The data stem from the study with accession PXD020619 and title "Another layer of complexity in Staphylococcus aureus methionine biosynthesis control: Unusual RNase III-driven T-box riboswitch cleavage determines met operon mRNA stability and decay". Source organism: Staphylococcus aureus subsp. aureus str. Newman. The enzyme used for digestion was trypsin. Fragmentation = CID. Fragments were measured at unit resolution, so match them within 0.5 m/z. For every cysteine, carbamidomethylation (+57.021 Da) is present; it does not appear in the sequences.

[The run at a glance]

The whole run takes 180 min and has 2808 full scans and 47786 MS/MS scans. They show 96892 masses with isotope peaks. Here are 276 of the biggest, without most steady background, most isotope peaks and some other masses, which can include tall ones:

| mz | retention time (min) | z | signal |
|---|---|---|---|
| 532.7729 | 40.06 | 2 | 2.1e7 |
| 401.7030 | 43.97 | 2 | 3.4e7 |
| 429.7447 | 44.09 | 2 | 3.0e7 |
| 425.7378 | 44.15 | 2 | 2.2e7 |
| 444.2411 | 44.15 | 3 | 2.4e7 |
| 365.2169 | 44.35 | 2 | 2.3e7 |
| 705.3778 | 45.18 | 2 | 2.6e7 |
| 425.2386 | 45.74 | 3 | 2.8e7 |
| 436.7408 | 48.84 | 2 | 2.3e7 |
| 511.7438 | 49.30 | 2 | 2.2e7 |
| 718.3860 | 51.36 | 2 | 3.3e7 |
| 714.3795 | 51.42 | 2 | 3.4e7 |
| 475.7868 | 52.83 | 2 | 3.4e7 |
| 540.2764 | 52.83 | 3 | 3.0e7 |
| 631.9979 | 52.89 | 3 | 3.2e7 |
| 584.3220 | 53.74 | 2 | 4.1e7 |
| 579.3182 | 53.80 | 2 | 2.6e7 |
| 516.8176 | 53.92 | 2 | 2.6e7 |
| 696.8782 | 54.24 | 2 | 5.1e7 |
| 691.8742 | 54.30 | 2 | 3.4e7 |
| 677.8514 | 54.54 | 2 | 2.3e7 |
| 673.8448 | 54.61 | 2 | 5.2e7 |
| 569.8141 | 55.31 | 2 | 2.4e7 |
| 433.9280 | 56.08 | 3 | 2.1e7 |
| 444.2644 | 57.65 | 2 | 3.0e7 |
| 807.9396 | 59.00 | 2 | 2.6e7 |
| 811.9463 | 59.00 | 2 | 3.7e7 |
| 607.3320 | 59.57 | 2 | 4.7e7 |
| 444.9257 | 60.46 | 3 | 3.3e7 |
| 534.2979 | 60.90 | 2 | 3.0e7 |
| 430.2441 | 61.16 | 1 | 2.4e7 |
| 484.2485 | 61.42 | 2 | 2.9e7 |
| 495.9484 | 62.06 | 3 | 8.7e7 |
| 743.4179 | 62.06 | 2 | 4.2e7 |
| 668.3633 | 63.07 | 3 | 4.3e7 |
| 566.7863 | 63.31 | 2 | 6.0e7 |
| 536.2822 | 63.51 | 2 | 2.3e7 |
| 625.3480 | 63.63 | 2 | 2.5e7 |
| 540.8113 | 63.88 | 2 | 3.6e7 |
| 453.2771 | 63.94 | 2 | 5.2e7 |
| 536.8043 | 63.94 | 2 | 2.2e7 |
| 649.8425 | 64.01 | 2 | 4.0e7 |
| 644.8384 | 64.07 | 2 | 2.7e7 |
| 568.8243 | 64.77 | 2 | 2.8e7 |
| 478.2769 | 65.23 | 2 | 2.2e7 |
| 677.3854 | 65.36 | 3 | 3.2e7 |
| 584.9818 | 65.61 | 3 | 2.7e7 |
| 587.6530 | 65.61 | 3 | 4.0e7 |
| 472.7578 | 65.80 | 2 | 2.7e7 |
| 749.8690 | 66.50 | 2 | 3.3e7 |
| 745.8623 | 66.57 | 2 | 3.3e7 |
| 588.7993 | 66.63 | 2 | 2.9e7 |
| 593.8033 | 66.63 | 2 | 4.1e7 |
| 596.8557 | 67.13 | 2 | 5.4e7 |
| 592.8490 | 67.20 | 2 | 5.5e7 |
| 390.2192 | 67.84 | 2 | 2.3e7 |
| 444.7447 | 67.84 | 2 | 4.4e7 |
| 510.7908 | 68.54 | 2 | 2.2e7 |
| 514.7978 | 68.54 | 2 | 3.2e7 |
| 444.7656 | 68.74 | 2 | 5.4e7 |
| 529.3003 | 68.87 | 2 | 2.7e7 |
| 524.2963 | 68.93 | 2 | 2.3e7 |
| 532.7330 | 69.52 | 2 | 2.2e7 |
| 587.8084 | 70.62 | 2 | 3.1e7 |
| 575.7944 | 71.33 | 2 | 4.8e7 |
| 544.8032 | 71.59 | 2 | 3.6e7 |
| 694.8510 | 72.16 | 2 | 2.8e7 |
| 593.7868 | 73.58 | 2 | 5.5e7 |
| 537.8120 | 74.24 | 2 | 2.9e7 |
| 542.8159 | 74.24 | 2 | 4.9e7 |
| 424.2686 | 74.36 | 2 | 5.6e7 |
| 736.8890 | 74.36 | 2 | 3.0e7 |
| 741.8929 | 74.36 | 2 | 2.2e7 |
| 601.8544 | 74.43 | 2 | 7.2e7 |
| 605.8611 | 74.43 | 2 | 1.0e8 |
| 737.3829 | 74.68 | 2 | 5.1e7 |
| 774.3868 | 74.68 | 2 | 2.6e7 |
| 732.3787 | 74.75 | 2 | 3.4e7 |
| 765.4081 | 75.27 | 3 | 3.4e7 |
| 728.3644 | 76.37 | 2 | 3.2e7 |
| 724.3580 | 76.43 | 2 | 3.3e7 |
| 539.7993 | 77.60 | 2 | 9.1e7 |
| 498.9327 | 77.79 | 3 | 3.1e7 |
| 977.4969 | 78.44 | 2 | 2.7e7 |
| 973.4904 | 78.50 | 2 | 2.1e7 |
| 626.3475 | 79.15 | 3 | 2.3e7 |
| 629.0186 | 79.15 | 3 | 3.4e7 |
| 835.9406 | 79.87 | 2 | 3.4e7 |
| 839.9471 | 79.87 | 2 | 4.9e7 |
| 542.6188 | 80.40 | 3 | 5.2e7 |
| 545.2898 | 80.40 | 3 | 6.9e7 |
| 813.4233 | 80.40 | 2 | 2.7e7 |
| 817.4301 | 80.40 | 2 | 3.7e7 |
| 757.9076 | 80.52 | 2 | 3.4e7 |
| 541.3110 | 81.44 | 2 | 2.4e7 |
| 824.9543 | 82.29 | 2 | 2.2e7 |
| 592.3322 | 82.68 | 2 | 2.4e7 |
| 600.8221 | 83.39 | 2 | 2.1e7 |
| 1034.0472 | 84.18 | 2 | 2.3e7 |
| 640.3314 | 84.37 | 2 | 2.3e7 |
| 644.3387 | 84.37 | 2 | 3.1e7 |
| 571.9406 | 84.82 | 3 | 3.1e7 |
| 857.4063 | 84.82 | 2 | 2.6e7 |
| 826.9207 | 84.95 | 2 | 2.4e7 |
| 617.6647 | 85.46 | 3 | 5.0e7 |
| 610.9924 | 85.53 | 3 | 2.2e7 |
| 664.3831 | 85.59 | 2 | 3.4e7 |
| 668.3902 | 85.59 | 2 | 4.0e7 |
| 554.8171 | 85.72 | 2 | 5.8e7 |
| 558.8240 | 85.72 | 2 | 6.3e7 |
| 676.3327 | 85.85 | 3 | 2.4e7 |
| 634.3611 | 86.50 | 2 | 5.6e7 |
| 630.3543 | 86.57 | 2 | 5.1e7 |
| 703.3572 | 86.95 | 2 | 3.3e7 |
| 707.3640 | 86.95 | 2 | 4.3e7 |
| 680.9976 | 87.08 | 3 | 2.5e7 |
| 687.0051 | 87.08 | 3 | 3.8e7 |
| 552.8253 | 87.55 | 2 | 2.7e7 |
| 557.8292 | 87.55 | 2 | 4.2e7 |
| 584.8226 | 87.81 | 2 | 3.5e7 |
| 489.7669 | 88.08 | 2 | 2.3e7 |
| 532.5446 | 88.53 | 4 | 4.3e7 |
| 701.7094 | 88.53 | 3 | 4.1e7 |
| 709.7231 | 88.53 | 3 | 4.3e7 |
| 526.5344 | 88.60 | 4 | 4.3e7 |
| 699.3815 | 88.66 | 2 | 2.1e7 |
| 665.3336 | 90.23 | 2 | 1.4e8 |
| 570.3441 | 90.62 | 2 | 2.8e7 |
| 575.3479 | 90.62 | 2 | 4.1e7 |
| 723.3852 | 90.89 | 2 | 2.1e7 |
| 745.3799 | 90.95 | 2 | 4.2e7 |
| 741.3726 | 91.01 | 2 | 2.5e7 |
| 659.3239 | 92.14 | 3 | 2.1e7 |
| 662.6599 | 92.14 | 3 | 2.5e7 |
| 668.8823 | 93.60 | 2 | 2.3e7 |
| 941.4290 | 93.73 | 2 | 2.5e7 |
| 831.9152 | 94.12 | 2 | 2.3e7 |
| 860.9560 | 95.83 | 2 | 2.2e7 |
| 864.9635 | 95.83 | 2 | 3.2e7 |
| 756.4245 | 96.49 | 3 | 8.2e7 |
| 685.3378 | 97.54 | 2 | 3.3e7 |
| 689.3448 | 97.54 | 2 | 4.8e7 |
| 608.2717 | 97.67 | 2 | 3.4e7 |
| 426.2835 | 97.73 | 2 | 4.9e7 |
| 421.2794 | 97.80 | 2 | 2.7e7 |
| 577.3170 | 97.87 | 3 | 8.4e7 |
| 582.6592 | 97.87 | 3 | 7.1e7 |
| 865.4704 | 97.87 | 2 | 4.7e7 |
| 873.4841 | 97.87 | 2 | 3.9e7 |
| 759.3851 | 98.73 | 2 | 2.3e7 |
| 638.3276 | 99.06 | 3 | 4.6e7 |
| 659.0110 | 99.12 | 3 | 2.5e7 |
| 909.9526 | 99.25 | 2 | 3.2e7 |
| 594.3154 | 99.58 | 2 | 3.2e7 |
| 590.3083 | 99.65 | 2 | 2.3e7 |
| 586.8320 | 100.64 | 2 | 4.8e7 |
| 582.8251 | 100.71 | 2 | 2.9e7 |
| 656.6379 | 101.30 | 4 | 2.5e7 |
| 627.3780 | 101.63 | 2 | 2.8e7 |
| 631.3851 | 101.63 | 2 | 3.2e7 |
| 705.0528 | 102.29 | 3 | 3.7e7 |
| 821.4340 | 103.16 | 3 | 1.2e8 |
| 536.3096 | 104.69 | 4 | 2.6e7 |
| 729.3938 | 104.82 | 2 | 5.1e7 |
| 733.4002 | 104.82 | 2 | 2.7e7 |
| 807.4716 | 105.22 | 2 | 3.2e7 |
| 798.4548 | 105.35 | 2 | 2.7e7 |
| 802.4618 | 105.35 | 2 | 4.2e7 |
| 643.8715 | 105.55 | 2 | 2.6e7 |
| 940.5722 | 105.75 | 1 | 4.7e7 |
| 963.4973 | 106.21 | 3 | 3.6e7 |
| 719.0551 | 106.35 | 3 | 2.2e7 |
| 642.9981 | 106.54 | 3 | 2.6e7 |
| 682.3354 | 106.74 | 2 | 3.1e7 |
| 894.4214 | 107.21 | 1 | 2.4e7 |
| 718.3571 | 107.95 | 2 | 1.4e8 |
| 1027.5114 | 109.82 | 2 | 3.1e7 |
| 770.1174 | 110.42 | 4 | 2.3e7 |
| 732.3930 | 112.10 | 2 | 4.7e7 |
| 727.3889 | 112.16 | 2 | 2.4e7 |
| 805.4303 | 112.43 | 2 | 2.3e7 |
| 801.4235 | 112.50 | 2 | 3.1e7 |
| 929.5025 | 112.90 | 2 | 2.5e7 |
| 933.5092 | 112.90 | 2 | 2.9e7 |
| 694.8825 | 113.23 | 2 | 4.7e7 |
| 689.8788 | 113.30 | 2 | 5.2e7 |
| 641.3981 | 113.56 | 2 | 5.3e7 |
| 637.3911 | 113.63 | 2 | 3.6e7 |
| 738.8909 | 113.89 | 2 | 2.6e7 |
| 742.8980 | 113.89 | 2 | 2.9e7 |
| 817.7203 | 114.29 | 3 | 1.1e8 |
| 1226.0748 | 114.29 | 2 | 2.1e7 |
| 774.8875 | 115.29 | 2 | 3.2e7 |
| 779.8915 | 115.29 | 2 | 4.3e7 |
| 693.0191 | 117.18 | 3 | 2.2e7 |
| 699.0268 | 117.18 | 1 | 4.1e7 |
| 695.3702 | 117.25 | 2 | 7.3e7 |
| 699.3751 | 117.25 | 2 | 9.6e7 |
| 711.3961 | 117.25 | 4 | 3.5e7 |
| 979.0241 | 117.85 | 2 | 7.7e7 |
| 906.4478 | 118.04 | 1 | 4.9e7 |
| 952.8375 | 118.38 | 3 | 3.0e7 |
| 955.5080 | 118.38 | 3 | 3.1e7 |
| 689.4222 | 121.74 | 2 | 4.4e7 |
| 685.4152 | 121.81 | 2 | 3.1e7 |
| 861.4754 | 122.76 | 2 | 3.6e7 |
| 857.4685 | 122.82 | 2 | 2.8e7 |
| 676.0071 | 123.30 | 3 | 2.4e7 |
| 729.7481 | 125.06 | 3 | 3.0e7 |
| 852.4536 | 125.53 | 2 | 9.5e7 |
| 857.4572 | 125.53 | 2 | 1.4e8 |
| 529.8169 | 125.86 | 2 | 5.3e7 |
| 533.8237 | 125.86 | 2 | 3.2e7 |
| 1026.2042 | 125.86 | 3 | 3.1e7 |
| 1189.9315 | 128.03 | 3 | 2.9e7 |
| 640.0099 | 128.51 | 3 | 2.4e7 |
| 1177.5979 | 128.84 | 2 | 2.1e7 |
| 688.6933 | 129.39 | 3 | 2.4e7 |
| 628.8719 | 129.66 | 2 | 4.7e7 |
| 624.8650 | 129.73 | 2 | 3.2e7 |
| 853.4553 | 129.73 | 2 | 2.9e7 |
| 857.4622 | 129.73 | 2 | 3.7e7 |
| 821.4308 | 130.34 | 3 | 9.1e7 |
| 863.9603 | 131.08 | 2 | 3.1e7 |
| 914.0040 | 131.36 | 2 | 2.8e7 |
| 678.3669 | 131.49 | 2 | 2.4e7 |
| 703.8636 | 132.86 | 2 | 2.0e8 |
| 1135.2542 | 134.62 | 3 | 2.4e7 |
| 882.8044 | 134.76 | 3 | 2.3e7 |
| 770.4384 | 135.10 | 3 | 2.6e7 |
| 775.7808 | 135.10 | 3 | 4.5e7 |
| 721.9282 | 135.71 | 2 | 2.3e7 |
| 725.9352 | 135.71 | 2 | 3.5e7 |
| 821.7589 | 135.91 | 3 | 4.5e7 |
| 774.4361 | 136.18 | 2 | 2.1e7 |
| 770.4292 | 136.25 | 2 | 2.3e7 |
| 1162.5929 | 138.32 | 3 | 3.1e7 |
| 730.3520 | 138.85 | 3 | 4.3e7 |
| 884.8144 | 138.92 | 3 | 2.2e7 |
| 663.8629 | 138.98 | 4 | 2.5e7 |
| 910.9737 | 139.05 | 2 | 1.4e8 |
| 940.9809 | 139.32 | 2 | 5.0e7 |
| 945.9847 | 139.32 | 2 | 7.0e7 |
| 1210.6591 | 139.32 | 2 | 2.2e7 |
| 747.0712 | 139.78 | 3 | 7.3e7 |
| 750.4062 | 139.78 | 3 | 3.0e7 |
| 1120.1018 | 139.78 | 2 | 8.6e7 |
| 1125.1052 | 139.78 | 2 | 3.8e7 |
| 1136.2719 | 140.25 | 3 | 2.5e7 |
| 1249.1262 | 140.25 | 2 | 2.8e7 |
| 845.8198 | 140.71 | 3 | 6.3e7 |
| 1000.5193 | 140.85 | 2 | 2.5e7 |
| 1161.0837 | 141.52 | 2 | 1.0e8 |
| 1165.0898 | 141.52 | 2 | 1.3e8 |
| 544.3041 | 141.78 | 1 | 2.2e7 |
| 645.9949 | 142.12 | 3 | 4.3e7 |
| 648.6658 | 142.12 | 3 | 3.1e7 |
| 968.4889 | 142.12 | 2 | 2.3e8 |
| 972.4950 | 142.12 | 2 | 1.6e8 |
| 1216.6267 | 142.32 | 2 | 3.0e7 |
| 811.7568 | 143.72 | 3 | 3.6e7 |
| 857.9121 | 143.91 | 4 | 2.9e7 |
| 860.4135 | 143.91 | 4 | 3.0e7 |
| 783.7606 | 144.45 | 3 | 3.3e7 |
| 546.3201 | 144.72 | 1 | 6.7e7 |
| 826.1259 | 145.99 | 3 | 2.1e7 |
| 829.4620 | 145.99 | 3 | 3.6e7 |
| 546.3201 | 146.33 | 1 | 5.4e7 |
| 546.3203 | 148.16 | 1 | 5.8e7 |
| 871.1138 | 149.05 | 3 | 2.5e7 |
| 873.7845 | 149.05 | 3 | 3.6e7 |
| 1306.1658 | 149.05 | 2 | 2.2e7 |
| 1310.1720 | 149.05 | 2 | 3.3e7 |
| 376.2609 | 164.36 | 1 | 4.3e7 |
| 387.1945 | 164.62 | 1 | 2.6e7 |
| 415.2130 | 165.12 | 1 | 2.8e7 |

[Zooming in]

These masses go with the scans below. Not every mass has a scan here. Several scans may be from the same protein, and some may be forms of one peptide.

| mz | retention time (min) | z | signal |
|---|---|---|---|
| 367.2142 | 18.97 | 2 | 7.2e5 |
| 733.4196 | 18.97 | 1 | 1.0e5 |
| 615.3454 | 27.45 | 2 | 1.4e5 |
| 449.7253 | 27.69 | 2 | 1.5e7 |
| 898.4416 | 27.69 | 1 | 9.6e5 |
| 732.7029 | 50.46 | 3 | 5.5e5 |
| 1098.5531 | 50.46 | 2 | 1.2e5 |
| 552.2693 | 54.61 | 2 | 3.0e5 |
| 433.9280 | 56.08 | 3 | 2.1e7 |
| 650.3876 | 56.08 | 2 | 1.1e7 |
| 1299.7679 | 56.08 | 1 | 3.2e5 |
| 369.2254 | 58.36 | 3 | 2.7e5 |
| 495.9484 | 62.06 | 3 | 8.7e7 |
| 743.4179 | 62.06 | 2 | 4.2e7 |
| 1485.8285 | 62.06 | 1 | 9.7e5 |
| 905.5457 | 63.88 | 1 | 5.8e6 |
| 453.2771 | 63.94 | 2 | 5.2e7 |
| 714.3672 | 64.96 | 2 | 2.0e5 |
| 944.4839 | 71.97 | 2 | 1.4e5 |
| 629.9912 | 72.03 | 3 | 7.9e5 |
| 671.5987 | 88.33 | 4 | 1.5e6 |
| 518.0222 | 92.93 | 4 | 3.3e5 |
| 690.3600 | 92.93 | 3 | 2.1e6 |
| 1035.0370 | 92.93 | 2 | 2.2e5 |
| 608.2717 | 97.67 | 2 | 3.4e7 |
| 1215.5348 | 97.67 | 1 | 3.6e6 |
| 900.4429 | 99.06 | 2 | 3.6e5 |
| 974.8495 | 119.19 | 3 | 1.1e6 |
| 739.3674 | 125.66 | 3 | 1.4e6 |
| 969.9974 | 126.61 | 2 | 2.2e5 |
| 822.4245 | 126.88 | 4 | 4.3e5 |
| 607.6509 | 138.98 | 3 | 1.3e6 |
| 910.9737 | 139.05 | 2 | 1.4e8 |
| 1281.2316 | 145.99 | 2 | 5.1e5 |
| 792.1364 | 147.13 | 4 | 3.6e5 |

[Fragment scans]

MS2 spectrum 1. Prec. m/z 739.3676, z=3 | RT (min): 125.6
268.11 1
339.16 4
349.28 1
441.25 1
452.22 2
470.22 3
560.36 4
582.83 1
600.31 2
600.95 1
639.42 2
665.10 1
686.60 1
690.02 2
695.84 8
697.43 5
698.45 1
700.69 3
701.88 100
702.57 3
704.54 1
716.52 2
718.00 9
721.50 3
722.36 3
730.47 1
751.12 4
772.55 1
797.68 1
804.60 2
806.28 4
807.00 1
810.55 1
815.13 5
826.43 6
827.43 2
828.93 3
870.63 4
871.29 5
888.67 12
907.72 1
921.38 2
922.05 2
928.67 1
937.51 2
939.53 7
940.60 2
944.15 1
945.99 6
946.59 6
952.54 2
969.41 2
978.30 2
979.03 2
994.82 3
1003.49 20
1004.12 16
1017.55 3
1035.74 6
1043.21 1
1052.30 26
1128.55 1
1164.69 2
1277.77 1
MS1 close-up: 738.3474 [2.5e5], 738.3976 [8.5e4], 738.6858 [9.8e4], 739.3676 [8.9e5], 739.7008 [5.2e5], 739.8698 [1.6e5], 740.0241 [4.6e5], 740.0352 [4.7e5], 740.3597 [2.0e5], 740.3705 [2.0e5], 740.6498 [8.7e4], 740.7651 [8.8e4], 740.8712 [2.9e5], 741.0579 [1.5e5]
Assignments:
560.36: y5
697.43: y6
826.43: y7
939.53: y8
470.22: y8++
600.31: y10++
700.69: y12++
751.12: y13++
815.13: y14++
888.67: y15++
945.99: y16++
1003.49: y17++
1052.30: y18++
701.88: y18+++
1017.55: b9
1164.69: b10
695.84: b12++
828.93: b14++
698.45: y6 isotope
827.43: y7 isotope
940.60: y8 isotope
Hits:
#1 LPDDFQTAEFLLEHGQLDK, probability 99%
From: Acetyl-coenzyme A carboxylase carboxyl transferase subunit beta (accD, A6QHN5)

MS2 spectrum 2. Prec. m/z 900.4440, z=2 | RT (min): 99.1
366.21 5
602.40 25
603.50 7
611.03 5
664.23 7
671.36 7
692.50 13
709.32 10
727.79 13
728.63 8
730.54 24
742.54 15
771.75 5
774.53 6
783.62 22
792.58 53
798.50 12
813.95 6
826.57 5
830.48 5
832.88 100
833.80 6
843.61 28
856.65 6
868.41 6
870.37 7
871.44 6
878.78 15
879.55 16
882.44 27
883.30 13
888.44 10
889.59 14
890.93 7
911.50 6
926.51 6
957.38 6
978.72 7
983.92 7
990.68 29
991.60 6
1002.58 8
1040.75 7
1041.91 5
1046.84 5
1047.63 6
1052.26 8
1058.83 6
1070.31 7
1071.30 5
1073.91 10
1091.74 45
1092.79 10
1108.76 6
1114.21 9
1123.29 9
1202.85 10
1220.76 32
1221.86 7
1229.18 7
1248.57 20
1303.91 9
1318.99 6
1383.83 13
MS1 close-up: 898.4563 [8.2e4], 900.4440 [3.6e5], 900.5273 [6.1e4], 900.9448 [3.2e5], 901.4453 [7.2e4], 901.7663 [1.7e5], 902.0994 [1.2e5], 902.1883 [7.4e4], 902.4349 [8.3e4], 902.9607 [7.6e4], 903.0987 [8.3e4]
Assignments:
602.40: y5
730.54: y6
843.61: y7
990.68: y8
1091.74: y9
1220.76: y10
611.03: y10++
1383.83: y11
692.50: y11++
792.58: y13++
709.32: b6
957.38: b8
826.57: y7-NH3
783.62: y13-H2O++
603.50: y5 isotope
991.60: y8 isotope
1092.79: y9 isotope
1221.86: y10 isotope
Hits:
#1 TDEAYETFLKNEIAR, probability 99%
From: 5-methyltetrahydropteroyltriglutamate--homocysteine methyltransferase (metE, A6QE38)

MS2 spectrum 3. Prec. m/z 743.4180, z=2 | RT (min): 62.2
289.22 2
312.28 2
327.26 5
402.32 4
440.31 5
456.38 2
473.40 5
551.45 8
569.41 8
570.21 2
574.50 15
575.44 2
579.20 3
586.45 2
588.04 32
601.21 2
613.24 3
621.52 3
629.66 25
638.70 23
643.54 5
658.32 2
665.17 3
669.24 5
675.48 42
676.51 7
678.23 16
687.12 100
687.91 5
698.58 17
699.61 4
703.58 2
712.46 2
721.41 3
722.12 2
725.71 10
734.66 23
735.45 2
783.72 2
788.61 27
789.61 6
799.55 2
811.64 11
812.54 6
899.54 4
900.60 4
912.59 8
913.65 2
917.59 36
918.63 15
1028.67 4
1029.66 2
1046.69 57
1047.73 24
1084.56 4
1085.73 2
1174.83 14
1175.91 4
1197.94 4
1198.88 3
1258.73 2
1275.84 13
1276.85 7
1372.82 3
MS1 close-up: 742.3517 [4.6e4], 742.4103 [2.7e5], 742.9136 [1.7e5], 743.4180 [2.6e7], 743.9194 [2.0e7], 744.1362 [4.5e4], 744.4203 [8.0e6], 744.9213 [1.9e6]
Assignments:
289.22: y2
402.32: y3
473.40: y4
574.50: y5
675.48: y6
788.61: y7
917.59: y8
1046.69: y9
1174.83: y10
588.04: y10++
1275.84: y11
638.70: y11++
1372.82: y12
687.12: y12++
312.28: b3
440.31: b4
569.41: b5
698.58: b6
811.64: b7
912.59: b8
1197.94: b11
456.38: y4-NH3
899.54: y8-H2O
900.60: y8-NH3
1028.67: y9-H2O
1258.73: y11-NH3
629.66: y11-H2O++
678.23: y12-H2O++
551.45: b5-H2O
734.66: parent-H2O++
570.21: b5 isotope
575.44: y5 isotope
676.51: y6 isotope
699.61: b6 isotope
789.61: y7 isotope
812.54: b7 isotope
913.65: b8 isotope
918.63: y8 isotope
1047.73: y9 isotope
1175.91: y10 isotope
1198.88: b11 isotope
1276.85: y11 isotope
Hits:
#1 IPTKEEITTAINR, probability 99%
From: 5-methyltetrahydropteroyltriglutamate--homocysteine methyltransferase (metE, A6QE38)

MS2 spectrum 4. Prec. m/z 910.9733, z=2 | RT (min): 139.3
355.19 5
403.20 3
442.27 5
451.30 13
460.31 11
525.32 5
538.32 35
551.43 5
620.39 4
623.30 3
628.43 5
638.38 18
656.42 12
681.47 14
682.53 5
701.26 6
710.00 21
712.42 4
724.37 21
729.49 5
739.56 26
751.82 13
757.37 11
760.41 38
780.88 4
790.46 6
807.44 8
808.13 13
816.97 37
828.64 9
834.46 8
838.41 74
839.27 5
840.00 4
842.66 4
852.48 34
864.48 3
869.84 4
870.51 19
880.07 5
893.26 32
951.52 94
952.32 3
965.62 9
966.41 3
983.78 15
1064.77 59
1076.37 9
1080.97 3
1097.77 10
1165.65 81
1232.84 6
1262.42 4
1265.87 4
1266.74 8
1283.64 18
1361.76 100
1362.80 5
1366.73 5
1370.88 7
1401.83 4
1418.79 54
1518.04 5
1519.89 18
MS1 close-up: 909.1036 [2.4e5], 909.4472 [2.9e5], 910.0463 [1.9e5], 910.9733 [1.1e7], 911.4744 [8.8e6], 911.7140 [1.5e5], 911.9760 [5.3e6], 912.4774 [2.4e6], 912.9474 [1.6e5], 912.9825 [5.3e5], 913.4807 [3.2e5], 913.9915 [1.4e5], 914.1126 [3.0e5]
Assignments:
451.30: y3
538.32: y4
724.37: y5
838.41: y6
951.52: y7
1064.77: y8
1165.65: y9
1361.76: y11
681.47: y11++
1418.79: y12
710.00: y12++
1519.89: y13
760.41: y13++
816.97: y14++
403.20: b4
460.31: b5
656.42: b7
757.37: b8
870.51: b9
983.78: b10
1097.77: b11
1283.64: b12
1370.88: b13
1401.83: y12-NH3
808.13: y14-H2O++
442.27: b5-H2O
638.38: b7-H2O
739.56: b8-H2O
852.48: b9-H2O
965.62: b10-H2O
1266.74: b12-NH3
628.43: a7
729.49: a8
839.27: y6 isotope
1362.80: y11 isotope
Hits:
#1 GMLTGPVTILNWSFER, probability 99%
From: 5-methyltetrahydropteroyltriglutamate--homocysteine methyltransferase (metE, A6QE38)

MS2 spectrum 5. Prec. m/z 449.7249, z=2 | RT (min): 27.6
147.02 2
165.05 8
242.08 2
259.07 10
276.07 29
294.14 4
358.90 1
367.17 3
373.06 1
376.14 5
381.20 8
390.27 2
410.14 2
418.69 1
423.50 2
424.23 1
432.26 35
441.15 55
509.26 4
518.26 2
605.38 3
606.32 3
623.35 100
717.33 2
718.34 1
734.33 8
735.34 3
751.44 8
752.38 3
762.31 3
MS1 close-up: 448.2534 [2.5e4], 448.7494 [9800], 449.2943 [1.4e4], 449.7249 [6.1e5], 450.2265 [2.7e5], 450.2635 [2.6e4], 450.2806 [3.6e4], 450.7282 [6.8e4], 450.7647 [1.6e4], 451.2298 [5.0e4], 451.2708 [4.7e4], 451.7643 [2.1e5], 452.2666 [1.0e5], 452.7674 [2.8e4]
Assignments:
294.14: y2
381.20: y3
509.26: y4
623.35: y5
751.44: y6
376.14: y6++
276.07: b2
518.26: b4
752.38: b6
367.17: y6-H2O++
259.07: b2-NH3
734.33: b6-H2O or y6-NH3
441.15: parent-H2O++
Hits:
#1 FQNQSFK, probability 99%
From: 5-methyltetrahydropteroyltriglutamate--homocysteine methyltransferase (metE, A6QE38)

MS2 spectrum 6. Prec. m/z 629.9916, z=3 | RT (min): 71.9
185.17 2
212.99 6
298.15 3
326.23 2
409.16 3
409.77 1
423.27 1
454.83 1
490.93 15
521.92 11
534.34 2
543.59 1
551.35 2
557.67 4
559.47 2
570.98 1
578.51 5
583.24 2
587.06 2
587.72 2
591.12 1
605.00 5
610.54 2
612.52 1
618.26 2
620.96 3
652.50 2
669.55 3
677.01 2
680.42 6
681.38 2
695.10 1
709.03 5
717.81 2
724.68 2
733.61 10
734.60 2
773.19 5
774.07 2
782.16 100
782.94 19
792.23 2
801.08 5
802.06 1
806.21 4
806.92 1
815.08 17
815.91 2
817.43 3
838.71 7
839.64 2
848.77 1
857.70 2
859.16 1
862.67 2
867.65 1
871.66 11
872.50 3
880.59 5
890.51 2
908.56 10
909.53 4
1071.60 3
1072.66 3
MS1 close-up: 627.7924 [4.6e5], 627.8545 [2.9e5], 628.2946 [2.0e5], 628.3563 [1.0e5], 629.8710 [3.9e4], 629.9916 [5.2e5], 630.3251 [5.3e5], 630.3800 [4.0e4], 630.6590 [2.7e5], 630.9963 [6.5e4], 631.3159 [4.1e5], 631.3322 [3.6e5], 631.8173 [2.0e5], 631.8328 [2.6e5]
Assignments:
551.35: y4
680.42: y5
817.43: y6
490.93: y7++
782.16: y12++
521.92: y12+++
838.71: y13++
212.99: b2
908.56: b8
1071.60: b9
605.00: b10++
669.55: b11++
815.08: b13++
871.66: b14++
298.15: a3
733.61: y11++ or b12++
681.38: y5 isotope
909.53: b8 isotope
Hits:
#1 [+26.0157]-EGLPLRSEYHEQYLK, probability 85%
#2 anything else, probability 15%
From: 5-methyltetrahydropteroyltriglutamate--homocysteine methyltransferase (metE, A6QE38)

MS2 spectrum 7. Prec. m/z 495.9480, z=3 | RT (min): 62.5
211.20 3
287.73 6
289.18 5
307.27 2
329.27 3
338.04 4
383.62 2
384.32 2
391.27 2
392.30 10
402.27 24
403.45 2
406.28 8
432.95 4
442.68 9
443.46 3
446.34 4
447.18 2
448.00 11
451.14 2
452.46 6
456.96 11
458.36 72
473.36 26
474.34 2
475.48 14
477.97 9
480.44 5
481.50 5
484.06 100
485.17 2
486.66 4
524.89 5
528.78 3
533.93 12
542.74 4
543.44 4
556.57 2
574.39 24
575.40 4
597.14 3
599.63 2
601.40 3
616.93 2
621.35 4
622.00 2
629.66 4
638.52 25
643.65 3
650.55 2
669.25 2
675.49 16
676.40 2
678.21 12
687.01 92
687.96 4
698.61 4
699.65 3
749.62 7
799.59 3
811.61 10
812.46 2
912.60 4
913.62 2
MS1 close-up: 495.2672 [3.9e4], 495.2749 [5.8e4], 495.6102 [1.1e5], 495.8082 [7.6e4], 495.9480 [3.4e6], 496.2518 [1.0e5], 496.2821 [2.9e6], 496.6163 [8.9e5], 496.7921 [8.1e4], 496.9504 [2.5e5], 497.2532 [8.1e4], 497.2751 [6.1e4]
The same neutral mass as scan 3, at another charge and at about the same time. The peaks in common include scan 3's b8, y2, y3, y4, y5, y6, y11++ and y12++.
Assignments:
289.18: y2
402.27: y3
473.36: y4
574.39: y5
287.73: y5++
675.49: y6
392.30: y10+++
638.52: y11++
687.01: y12++
458.36: y12+++
211.20: b2
811.61: b7
406.28: b7++
912.60: b8
456.96: b8++
384.32: y3-H2O
448.00: b8-H2O++
533.93: b10-H2O++
403.45: y3 isotope
474.34: y4 isotope
575.40: y5 isotope
676.40: y6 isotope
812.46: b7 isotope
913.62: b8 isotope
Hits:
#1 IPTKEEITTAINR, probability 99%
From: 5-methyltetrahydropteroyltriglutamate--homocysteine methyltransferase (metE, A6QE38)

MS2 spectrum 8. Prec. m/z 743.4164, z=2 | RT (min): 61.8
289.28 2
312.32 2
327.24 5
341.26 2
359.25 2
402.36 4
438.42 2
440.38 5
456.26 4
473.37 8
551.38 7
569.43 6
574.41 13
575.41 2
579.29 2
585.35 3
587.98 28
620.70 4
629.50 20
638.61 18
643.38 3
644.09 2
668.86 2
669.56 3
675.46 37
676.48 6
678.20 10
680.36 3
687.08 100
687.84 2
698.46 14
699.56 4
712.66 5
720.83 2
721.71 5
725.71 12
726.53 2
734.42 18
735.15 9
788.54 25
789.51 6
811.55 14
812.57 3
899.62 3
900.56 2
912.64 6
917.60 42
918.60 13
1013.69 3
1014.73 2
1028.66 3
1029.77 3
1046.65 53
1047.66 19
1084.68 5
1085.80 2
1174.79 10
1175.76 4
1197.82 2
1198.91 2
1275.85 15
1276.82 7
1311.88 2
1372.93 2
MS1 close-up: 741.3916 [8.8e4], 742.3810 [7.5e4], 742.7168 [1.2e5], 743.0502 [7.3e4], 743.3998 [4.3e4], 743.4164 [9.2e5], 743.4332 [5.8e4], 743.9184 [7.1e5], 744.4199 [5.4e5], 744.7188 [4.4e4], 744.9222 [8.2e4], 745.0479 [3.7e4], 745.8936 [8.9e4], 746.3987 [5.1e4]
Same precursor as scan 3 and at about the same time. The peaks in common include scan 3's y8, y9, y10, y10++, y11, y11++, y12 and y12++.
Assignments:
289.28: y2
402.36: y3
473.37: y4
574.41: y5
675.46: y6
788.54: y7
917.60: y8
1046.65: y9
1174.79: y10
587.98: y10++
1275.85: y11
638.61: y11++
1372.93: y12
687.08: y12++
312.32: b3
440.38: b4
569.43: b5
698.46: b6
811.55: b7
912.64: b8
1013.69: b9
1084.68: b10
1197.82: b11
1311.88: b12
456.26: y4-NH3
899.62: y8-H2O
1028.66: y9-H2O
629.50: y11-H2O++
678.20: y12-H2O++
551.38: b5-H2O
680.36: b6-H2O
734.42: parent-H2O++
575.41: y5 isotope
676.48: y6 isotope
699.56: b6 isotope
789.51: y7 isotope
812.57: b7 isotope
918.60: y8 isotope
1014.73: b9 isotope
1047.66: y9 isotope
1085.80: b10 isotope
1175.76: y10 isotope
1198.91: b11 isotope
1276.82: y11 isotope
Hits:
#1 IPTKEEITTAINR, probability 99%
From: 5-methyltetrahydropteroyltriglutamate--homocysteine methyltransferase (metE, A6QE38)

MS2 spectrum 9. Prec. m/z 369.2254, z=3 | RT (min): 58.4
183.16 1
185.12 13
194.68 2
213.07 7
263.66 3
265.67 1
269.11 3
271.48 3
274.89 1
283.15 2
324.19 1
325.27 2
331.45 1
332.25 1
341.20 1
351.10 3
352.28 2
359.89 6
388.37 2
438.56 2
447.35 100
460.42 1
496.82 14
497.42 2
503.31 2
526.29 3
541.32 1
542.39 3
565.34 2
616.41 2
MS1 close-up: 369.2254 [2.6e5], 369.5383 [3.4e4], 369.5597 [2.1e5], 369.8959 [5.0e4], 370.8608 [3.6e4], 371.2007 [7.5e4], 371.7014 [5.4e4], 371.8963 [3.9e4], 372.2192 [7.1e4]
Assignments:
388.37: y3
503.31: y4
447.35: y7++
496.82: y8++
213.07: b2
359.89: b6++
185.12: a2
Hits:
#1 LVYNIDLKK, probability 99%
From: Uncharacterized protein (NWMN_0364, A0A0H3K685)

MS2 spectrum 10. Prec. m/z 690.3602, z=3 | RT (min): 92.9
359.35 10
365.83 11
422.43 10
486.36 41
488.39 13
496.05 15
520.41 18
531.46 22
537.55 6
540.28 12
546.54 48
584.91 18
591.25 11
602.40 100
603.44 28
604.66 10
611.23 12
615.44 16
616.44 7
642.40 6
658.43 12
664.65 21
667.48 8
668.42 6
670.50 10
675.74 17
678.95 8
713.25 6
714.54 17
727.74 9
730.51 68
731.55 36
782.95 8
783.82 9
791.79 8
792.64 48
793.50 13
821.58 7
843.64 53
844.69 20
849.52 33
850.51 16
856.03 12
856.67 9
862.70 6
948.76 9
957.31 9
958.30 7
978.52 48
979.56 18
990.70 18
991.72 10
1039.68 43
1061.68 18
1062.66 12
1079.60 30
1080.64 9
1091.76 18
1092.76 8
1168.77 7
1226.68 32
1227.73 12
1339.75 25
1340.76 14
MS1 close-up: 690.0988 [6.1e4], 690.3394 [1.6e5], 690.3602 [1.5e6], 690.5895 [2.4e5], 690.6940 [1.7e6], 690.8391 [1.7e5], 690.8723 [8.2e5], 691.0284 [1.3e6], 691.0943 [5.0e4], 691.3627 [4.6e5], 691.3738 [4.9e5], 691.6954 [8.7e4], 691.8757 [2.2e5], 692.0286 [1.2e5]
Against scan 2, the neutral mass is about 269.19 Da heavier. The peaks in common include scan 2's y5, y6, y7, y8, y9, y10++ and y13++. Shifted by that mass: scan 2's b6 to 978.52 (b8 here), b8 to 1226.68 (b10 here).
Assignments:
359.35: y3
488.39: y4
602.40: y5
730.51: y6
365.83: y6++
843.64: y7
422.43: y7++
990.70: y8
496.05: y8++
1091.76: y9
546.54: y9++
611.23: y10++
792.64: y13++
957.31: y16++
486.36: b4
615.44: b5
849.52: b7
978.52: b8
1079.60: b9
540.28: b9++
1226.68: b10
1339.75: b11
670.50: b11++
791.79: b13++
856.03: b14++
537.55: y9-H2O++
531.46: b9-H2O++
658.43: a6
821.58: a7
603.44: y5 isotope
616.44: b5 isotope
731.55: y6 isotope
844.69: y7 isotope
850.51: b7 isotope
979.56: b8 isotope
991.72: y8 isotope
1080.64: b9 isotope
1092.76: y9 isotope
1227.73: b10 isotope
1340.76: b11 isotope
Hits:
#1 RITDEAYETFLKNEIAR, probability 99%
From: 5-methyltetrahydropteroyltriglutamate--homocysteine methyltransferase (metE, A6QE38)

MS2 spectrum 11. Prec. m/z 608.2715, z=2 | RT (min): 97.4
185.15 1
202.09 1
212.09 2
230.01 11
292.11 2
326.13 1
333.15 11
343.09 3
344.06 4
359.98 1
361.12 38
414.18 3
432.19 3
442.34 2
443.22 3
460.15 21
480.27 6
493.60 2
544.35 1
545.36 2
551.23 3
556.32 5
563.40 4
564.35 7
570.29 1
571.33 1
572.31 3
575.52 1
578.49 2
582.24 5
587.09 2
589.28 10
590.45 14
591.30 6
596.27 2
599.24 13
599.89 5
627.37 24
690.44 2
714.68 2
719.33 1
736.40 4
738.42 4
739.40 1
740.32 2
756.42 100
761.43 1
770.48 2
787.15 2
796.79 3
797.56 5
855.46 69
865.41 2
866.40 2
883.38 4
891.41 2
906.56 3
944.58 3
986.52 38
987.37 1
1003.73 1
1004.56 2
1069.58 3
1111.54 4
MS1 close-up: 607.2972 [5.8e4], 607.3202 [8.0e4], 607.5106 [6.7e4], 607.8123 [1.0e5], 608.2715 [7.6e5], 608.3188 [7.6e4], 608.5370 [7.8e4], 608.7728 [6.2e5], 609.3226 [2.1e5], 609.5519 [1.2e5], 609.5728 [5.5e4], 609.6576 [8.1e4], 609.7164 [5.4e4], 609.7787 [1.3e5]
Assignments:
480.27: y4
627.37: y5
756.42: y6
855.46: y7
986.52: y8
551.23: y9++
230.01: b2
361.12: b3
460.15: b4
589.28: b5
736.40: b6
883.38: b7
1069.58: b9
738.42: y6-H2O
343.09: b3-H2O
344.06: b3-NH3
443.22: b4-NH3
572.31: b5-NH3
866.40: b7-NH3
432.19: a4
333.15: y3 or a3
599.24: parent-H2O++
987.37: y8 isotope
Hits:
#1 NDMVEFFGEK, probability 99%
From: 5-methyltetrahydropteroyltriglutamate--homocysteine methyltransferase (metE, A6QE38)

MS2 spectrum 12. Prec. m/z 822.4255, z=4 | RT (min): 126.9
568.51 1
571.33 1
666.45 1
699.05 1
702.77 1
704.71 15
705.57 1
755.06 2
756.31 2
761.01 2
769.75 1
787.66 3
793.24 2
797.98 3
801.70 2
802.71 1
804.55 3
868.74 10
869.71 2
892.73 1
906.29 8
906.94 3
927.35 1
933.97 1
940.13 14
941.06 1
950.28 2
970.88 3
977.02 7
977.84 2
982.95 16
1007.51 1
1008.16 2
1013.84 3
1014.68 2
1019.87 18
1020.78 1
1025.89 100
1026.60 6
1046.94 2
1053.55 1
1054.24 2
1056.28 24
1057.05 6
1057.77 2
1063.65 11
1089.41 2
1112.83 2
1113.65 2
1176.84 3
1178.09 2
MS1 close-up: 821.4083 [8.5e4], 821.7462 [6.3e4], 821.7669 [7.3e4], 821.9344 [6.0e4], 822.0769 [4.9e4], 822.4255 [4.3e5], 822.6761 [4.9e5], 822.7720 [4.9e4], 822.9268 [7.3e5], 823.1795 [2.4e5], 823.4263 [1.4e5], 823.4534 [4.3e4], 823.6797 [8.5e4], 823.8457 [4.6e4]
Assignments:
755.06: y13++
1056.28: y18++
1112.83: y19++
787.66: y20+++
868.74: y22+++
906.29: y23+++
940.13: y24+++
982.95: y25+++
1025.89: y26+++
1063.65: b9
1176.84: b10
704.71: y18+++ or y12++
Hits:
#1 VIEQTINEK[+8.0142]LPDDFQTAEFLLEHGQLDK[+8.0142], probability 99%
From: Acetyl-coenzyme A carboxylase carboxyl transferase subunit beta (accD, A6QHN5)

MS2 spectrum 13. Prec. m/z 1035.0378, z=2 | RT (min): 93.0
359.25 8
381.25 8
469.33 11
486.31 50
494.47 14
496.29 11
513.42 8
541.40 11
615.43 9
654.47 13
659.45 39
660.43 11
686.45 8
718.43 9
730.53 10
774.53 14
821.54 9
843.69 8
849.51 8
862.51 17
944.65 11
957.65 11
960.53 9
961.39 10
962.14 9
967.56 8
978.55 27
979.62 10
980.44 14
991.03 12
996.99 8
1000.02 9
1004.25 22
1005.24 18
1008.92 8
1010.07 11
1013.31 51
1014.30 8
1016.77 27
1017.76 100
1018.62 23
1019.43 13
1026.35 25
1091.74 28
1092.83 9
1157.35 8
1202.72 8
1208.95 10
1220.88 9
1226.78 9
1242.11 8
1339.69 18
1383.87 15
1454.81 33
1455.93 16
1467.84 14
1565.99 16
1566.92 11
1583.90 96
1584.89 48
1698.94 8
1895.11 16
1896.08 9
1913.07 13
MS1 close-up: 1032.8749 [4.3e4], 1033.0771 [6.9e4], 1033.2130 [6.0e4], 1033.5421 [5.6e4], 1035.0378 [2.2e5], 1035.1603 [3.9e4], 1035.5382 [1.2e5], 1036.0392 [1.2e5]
The same neutral mass as scan 10, at another charge and at about the same time. The peaks in common include scan 10's b7, b8, b10, b11, y3, y6, y7 and y9.
Assignments:
359.25: y3
730.53: y6
843.69: y7
1091.74: y9
1220.88: y10
1383.87: y11
1454.81: y12
1583.90: y13
1698.94: y14
1913.07: y16
486.31: b4
615.43: b5
686.45: b6
849.51: b7
978.55: b8
1226.78: b10
1339.69: b11
1467.84: b12
1895.11: b16
1202.72: y10-H2O
469.33: b4-NH3
960.53: b8-H2O
821.54: a7
1026.35: parent-H2O++
979.62: b8 isotope
1092.83: y9 isotope
1455.93: y12 isotope
1584.89: y13 isotope
1896.08: b16 isotope
Hits:
#1 RITDEAYETFLKNEIAR, probability 99%
From: 5-methyltetrahydropteroyltriglutamate--homocysteine methyltransferase (metE, A6QE38)

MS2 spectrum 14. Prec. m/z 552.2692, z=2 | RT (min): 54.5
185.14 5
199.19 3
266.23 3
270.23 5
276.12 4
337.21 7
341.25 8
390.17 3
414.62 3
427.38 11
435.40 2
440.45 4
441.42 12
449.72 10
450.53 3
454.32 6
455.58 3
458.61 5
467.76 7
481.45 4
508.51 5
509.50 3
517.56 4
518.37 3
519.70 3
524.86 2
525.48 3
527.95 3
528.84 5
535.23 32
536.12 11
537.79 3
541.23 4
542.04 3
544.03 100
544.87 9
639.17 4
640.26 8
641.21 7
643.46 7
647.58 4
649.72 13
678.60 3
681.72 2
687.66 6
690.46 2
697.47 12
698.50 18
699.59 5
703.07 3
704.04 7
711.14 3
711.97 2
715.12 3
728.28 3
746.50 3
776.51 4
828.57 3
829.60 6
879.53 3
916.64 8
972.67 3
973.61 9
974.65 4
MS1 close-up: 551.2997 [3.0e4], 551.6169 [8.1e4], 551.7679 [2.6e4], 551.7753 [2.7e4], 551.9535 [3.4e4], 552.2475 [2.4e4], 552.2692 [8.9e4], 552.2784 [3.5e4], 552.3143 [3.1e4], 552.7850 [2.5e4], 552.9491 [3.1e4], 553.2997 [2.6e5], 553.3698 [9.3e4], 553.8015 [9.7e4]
Assignments:
341.25: y3
454.32: y4
697.47: y7
828.57: y8
972.67: y10
276.12: b3
266.23: y2-H2O
449.72: y9-H2O++ or y9-NH3++
Hits:
#1 MGSMGSVIGEK[+8.0142], probability 99%
From: Acetyl-coenzyme A carboxylase carboxyl transferase subunit beta (accD, A6QHN5)

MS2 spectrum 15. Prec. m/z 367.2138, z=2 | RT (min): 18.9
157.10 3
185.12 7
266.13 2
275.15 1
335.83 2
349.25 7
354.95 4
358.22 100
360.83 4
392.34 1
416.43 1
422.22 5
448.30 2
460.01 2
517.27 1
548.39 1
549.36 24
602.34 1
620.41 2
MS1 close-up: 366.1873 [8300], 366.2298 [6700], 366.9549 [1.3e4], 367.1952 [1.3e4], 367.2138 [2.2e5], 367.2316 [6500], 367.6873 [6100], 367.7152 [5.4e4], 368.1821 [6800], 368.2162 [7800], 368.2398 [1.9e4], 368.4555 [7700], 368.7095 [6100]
Assignments:
448.30: y4
549.36: y5
185.12: b2
460.01: b5
358.22: parent-H2O++
Hits:
#1 LATSSVR, probability 99%
From: 5-methyltetrahydropteroyltriglutamate--homocysteine methyltransferase (metE, A6QE38)

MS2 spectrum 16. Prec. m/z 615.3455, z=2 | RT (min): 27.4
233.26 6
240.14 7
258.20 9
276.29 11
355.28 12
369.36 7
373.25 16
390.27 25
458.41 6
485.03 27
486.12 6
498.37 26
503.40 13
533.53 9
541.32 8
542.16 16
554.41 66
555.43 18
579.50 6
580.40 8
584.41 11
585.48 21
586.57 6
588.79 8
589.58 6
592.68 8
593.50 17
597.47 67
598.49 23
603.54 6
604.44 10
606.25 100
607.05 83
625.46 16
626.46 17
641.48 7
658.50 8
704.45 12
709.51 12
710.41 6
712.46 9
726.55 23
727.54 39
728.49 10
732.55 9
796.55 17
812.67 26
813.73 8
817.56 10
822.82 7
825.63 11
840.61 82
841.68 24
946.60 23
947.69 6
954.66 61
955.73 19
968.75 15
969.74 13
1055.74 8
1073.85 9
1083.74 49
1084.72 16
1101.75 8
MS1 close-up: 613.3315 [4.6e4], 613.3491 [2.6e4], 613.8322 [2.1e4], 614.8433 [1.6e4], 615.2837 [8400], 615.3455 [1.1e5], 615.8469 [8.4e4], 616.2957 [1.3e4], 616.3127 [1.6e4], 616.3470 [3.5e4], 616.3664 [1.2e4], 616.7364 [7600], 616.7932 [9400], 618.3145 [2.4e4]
Assignments:
276.29: y2
390.27: y3
503.40: y4
604.44: y5
732.55: y6
369.36: b3
498.37: b4
626.46: b5
727.54: b6
840.61: b7
954.66: b8
1083.74: b9
373.25: y3-NH3
709.51: b6-H2O
606.25: parent-H2O++
728.49: b6 isotope
841.68: b7 isotope
955.73: b8 isotope
1084.72: b9 isotope
Hits:
#1 RVIEQTINEK, probability 99%
From: Acetyl-coenzyme A carboxylase carboxyl transferase subunit beta (accD, A6QHN5)

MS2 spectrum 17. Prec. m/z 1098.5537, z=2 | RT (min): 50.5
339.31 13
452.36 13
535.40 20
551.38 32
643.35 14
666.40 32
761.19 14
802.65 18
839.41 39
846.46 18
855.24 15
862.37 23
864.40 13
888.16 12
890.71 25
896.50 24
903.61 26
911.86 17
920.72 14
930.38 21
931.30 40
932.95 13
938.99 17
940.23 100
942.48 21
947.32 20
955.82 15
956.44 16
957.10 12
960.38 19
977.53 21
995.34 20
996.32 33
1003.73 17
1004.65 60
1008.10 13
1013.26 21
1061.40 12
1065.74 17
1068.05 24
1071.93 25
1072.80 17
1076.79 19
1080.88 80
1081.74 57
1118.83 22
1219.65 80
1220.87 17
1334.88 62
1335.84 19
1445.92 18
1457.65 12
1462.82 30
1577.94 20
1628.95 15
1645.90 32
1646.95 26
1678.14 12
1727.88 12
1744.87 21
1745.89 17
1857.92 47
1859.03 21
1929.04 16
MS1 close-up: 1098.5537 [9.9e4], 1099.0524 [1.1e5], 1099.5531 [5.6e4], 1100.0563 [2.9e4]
Assignments:
339.31: y3
452.36: y4
551.38: y5
666.40: y6
802.65: y7
903.61: y8
1004.65: y9
1118.83: y10
1219.65: y11
1334.88: y12
1462.82: y13
1678.14: y15
839.41: y15++
896.50: y16++
940.23: y17++
862.37: b8
977.53: b9
1645.90: b15
1744.87: b16
1857.92: b17
1929.04: b18
931.30: y17-H2O++
960.38: b9-NH3
1061.40: b10-NH3
1727.88: b16-NH3
1335.84: y12 isotope
1646.95: b15 isotope
1745.89: b16 isotope
1859.03: b17 isotope
Hits:
#1 STESNTNQDTNTTK[+8.0142]DVIALK[+8.0142], probability 99%
From: Uncharacterized protein (NWMN_0364, A0A0H3K685)

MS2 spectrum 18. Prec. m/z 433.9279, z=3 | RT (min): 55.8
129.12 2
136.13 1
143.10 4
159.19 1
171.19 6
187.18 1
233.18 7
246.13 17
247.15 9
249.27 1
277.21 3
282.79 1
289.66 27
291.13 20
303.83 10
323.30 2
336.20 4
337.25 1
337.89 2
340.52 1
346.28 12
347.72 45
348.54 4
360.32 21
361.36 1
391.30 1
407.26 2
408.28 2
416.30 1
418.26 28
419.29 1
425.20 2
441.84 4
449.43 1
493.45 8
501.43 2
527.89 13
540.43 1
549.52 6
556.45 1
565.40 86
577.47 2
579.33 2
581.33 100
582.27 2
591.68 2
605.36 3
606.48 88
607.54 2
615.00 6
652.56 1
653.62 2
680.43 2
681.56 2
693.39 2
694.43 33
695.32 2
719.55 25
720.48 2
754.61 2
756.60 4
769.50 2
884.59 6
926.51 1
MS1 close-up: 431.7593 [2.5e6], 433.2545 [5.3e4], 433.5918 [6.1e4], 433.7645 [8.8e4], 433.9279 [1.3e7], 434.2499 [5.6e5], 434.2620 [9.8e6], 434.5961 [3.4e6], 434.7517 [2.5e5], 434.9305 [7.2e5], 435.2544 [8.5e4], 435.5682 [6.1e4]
Assignments:
246.13: y2
418.26: y4
581.33: y5
291.13: y5++
694.43: y6
347.72: y6++
501.43: y9++
565.40: y10++
615.00: y11++
171.19: b2
493.45: b5
606.48: b6
303.83: b6++
719.55: b7
360.32: b7++
441.84: b8++
527.89: b10++
129.12: y1-H2O
143.10: a2
419.29: y4 isotope
582.27: y5 isotope
607.54: b6 isotope
695.32: y6 isotope
720.48: b7 isotope
Hits:
#1 AVKPPIIYGDVK, probability 99%
From: 5-methyltetrahydropteroyltriglutamate--homocysteine methyltransferase (metE, A6QE38)

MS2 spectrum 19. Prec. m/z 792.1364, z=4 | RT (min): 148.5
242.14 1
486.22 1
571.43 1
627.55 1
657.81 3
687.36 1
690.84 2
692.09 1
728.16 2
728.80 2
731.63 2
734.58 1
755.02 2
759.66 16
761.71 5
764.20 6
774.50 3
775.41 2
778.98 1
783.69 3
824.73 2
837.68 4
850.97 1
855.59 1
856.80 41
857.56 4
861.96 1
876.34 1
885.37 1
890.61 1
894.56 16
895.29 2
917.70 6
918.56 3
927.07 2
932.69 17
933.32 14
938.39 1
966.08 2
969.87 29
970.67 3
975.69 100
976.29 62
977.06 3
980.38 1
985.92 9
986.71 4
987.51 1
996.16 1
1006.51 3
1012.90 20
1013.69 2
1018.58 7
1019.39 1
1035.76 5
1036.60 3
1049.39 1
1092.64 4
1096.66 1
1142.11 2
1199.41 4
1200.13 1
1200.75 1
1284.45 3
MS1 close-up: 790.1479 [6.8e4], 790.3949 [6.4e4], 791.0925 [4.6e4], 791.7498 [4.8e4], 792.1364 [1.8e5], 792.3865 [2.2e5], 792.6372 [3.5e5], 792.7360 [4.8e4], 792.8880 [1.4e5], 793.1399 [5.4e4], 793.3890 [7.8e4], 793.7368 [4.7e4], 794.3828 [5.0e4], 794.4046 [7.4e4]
Assignments:
917.70: y15++
985.92: y16++
1035.76: y17++
690.84: y17+++
761.71: y19+++
1199.41: y20++
1284.45: y22++
856.80: y22+++
894.56: y23+++
932.69: y24+++
975.69: y25+++
759.66: b14++
976.29: b17++
969.87: y25-H2O+++ or y25-NH3+++
Hits:
#1 IQEDIGLDVLVHGEFERNDMVEFFGEK, probability 99%
From: 5-methyltetrahydropteroyltriglutamate--homocysteine methyltransferase (metE, A6QE38)

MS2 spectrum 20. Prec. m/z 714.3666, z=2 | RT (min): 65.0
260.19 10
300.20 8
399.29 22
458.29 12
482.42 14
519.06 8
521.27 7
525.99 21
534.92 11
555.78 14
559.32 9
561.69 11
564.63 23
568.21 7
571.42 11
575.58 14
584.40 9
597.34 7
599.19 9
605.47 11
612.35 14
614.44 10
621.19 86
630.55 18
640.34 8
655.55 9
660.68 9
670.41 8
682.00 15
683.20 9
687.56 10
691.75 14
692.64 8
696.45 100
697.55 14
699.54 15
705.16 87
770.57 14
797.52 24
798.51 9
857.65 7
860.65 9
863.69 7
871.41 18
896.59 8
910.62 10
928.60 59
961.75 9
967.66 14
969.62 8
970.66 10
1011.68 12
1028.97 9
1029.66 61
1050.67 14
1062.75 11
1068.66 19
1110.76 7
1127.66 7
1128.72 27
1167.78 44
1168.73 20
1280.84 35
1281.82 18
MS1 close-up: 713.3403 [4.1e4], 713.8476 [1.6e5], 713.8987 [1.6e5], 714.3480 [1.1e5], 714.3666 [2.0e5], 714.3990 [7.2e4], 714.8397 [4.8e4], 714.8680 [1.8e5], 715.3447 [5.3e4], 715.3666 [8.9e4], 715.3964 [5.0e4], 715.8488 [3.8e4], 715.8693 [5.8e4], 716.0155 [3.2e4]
Assignments:
458.29: y4
571.42: y5
699.54: y6
770.57: y7
871.41: y8
928.60: y9
1029.66: y10
1128.72: y11
614.44: y12++
300.20: b3
399.29: b4
857.65: b9
970.66: b10
910.62: y9-H2O
1110.76: y11-H2O
1280.84: y13-H2O
482.42: b5-H2O
1068.66: b11-NH3
705.16: parent-H2O++
Hits:
#1 EAVVTGTAQLDGMK[+8.0142], probability 99%
From: Acetyl-coenzyme A carboxylase carboxyl transferase subunit beta (accD, A6QHN5)

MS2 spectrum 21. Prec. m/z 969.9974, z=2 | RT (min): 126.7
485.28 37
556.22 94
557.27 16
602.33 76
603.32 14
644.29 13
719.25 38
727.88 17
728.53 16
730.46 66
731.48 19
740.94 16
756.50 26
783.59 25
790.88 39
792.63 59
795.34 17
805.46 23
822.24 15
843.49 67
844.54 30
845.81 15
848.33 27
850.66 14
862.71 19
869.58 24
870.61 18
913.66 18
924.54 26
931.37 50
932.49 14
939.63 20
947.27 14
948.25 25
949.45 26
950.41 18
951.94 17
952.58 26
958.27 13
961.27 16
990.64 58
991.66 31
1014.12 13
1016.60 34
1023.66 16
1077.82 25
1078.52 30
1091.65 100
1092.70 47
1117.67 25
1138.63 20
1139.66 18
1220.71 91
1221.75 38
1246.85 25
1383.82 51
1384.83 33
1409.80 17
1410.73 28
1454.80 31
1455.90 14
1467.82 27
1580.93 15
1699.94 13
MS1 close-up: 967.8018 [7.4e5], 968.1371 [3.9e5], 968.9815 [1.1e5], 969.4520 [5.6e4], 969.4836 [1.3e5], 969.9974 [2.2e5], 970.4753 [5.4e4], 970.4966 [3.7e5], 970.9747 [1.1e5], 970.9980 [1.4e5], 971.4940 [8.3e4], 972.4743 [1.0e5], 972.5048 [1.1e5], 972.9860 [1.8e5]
Assignments: nothing assigned
Hits: no confident match

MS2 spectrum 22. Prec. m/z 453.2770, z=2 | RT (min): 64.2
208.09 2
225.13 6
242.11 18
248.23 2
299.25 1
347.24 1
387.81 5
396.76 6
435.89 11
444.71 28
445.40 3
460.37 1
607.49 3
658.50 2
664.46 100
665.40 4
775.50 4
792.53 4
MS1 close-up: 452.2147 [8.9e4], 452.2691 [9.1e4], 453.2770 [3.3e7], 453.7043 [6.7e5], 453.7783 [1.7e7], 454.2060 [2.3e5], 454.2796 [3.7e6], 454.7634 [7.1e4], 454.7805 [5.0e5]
Assignments:
248.23: y2
347.24: y3
460.37: y4
607.49: y5
664.46: y6
792.53: y7
396.76: y7++
242.11: b2
299.25: b3
658.50: b6
775.50: y7-NH3
387.81: y7-H2O++
225.13: b2-NH3
665.40: y6 isotope
Hits:
#1 LQGFLVTK, probability 99%
From: 5-methyltetrahydropteroyltriglutamate--homocysteine methyltransferase (metE, A6QE38)

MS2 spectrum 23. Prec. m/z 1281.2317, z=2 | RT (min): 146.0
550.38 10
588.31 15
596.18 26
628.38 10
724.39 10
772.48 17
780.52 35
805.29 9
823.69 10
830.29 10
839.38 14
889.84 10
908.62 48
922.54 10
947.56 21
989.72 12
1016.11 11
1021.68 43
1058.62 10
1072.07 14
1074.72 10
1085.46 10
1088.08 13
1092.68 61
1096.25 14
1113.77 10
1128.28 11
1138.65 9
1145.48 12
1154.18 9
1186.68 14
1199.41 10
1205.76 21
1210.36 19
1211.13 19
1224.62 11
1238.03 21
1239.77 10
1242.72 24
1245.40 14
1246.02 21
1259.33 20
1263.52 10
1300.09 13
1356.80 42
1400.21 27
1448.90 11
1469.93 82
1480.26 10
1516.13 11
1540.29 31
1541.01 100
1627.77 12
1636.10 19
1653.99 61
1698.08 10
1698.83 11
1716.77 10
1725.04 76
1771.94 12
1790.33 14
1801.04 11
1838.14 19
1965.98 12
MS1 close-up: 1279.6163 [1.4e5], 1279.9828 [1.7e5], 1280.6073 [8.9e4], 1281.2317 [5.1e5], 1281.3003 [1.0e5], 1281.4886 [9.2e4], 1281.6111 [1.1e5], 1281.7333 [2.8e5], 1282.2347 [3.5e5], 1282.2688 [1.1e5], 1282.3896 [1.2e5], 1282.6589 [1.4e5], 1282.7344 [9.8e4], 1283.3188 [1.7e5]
Assignments:
588.31: y6
772.48: y8
1113.77: y11
1242.72: y12
1356.80: y13
1469.93: y14
1541.01: y15
1653.99: y16
1725.04: y17
1838.14: y18
724.39: b6
908.62: b8
1021.68: b9
1092.68: b10
1205.76: b11
1448.90: b13
1096.25: y21-H2O++
1074.72: b10-H2O
780.52: b14-H2O++
Hits:
#1 [+26.0157]-KVVQDQIALAINEEVLALEAAGIK, probability 80%
#2 anything else, probability 20%
From: 5-methyltetrahydropteroyltriglutamate--homocysteine methyltransferase (metE, A6QE38), if the peptide is right

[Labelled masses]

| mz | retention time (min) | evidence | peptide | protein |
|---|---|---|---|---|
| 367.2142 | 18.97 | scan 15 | LATSSVR | metE |
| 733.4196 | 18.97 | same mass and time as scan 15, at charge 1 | LATSSVR | metE |
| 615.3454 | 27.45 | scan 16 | RVIEQTINEK | accD |
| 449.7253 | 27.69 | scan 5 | FQNQSFK | metE |
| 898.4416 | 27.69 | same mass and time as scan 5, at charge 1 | FQNQSFK | metE |
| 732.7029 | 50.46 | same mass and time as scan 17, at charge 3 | STESNTNQDTNTTK[+8.0142]DVIALK[+8.0142] | Uncharacterized protein (A0A0H3K685) |
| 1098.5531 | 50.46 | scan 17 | STESNTNQDTNTTK[+8.0142]DVIALK[+8.0142] | Uncharacterized protein (A0A0H3K685) |
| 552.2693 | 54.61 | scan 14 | MGSMGSVIGEK[+8.0142] | accD |
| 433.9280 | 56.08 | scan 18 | AVKPPIIYGDVK | metE |
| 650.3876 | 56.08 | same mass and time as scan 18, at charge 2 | AVKPPIIYGDVK | metE |
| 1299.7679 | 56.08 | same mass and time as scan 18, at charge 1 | AVKPPIIYGDVK | metE |
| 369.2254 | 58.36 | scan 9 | LVYNIDLKK | Uncharacterized protein (A0A0H3K685) |
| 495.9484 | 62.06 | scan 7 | IPTKEEITTAINR | metE |
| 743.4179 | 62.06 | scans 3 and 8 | IPTKEEITTAINR | metE |
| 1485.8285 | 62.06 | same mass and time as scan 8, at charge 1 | IPTKEEITTAINR | metE |
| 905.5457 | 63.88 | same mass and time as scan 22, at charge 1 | LQGFLVTK | metE |
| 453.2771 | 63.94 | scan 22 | LQGFLVTK | metE |
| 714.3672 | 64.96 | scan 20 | EAVVTGTAQLDGMK[+8.0142] | accD |
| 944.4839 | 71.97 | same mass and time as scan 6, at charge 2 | [+26.0157]-EGLPLRSEYHEQYLK | metE |
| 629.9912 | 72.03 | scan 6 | [+26.0157]-EGLPLRSEYHEQYLK | metE |
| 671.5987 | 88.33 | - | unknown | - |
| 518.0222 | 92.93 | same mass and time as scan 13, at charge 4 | RITDEAYETFLKNEIAR | metE |
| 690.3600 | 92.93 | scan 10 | RITDEAYETFLKNEIAR | metE |
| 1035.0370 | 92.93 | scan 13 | RITDEAYETFLKNEIAR | metE |
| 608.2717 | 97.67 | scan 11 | NDMVEFFGEK | metE |
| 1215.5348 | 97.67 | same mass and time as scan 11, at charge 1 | NDMVEFFGEK | metE |
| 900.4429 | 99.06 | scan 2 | TDEAYETFLKNEIAR | metE |
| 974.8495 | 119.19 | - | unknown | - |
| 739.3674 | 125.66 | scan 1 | LPDDFQTAEFLLEHGQLDK | accD |
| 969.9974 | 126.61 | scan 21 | unknown | - |
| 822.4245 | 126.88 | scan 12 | VIEQTINEK[+8.0142]LPDDFQTAEFLLEHGQLDK[+8.0142] | accD |
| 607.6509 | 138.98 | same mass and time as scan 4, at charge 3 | GMLTGPVTILNWSFER | metE |
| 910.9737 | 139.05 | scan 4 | GMLTGPVTILNWSFER | metE |
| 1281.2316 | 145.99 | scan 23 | [+26.0157]-KVVQDQIALAINEEVLALEAAGIK (uncertain) | metE, if the peptide is right |
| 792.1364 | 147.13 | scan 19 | IQEDIGLDVLVHGEFERNDMVEFFGEK | metE |

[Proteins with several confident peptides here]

- Scans 1, 12, 14, 16 and 20: 5 peptides of Acetyl-coenzyme A carboxylase carboxyl transferase subunit beta (accD, A6QHN5). These scans cover residues 109-122, 134-144 and 234-262 of its 285 residues.
- Scans 2, 3, 4, 5, 6, 7, 8, 10, 11, 13, 15, 18, 19 and 22: 11 peptides of 5-methyltetrahydropteroyltriglutamate--homocysteine methyltransferase (metE, A6QE38). These scans cover residues 376-382, 440-456, 460-494, 505-516, 539-554, 594-608, 616-622 and 687-699 of its 742 residues. Scan 23 may belong here too.
- Scans 9 and 17: 2 peptides of Uncharacterized protein (NWMN_0364, A0A0H3K685). These scans cover residues 30-49 and 159-167 of its 190 residues.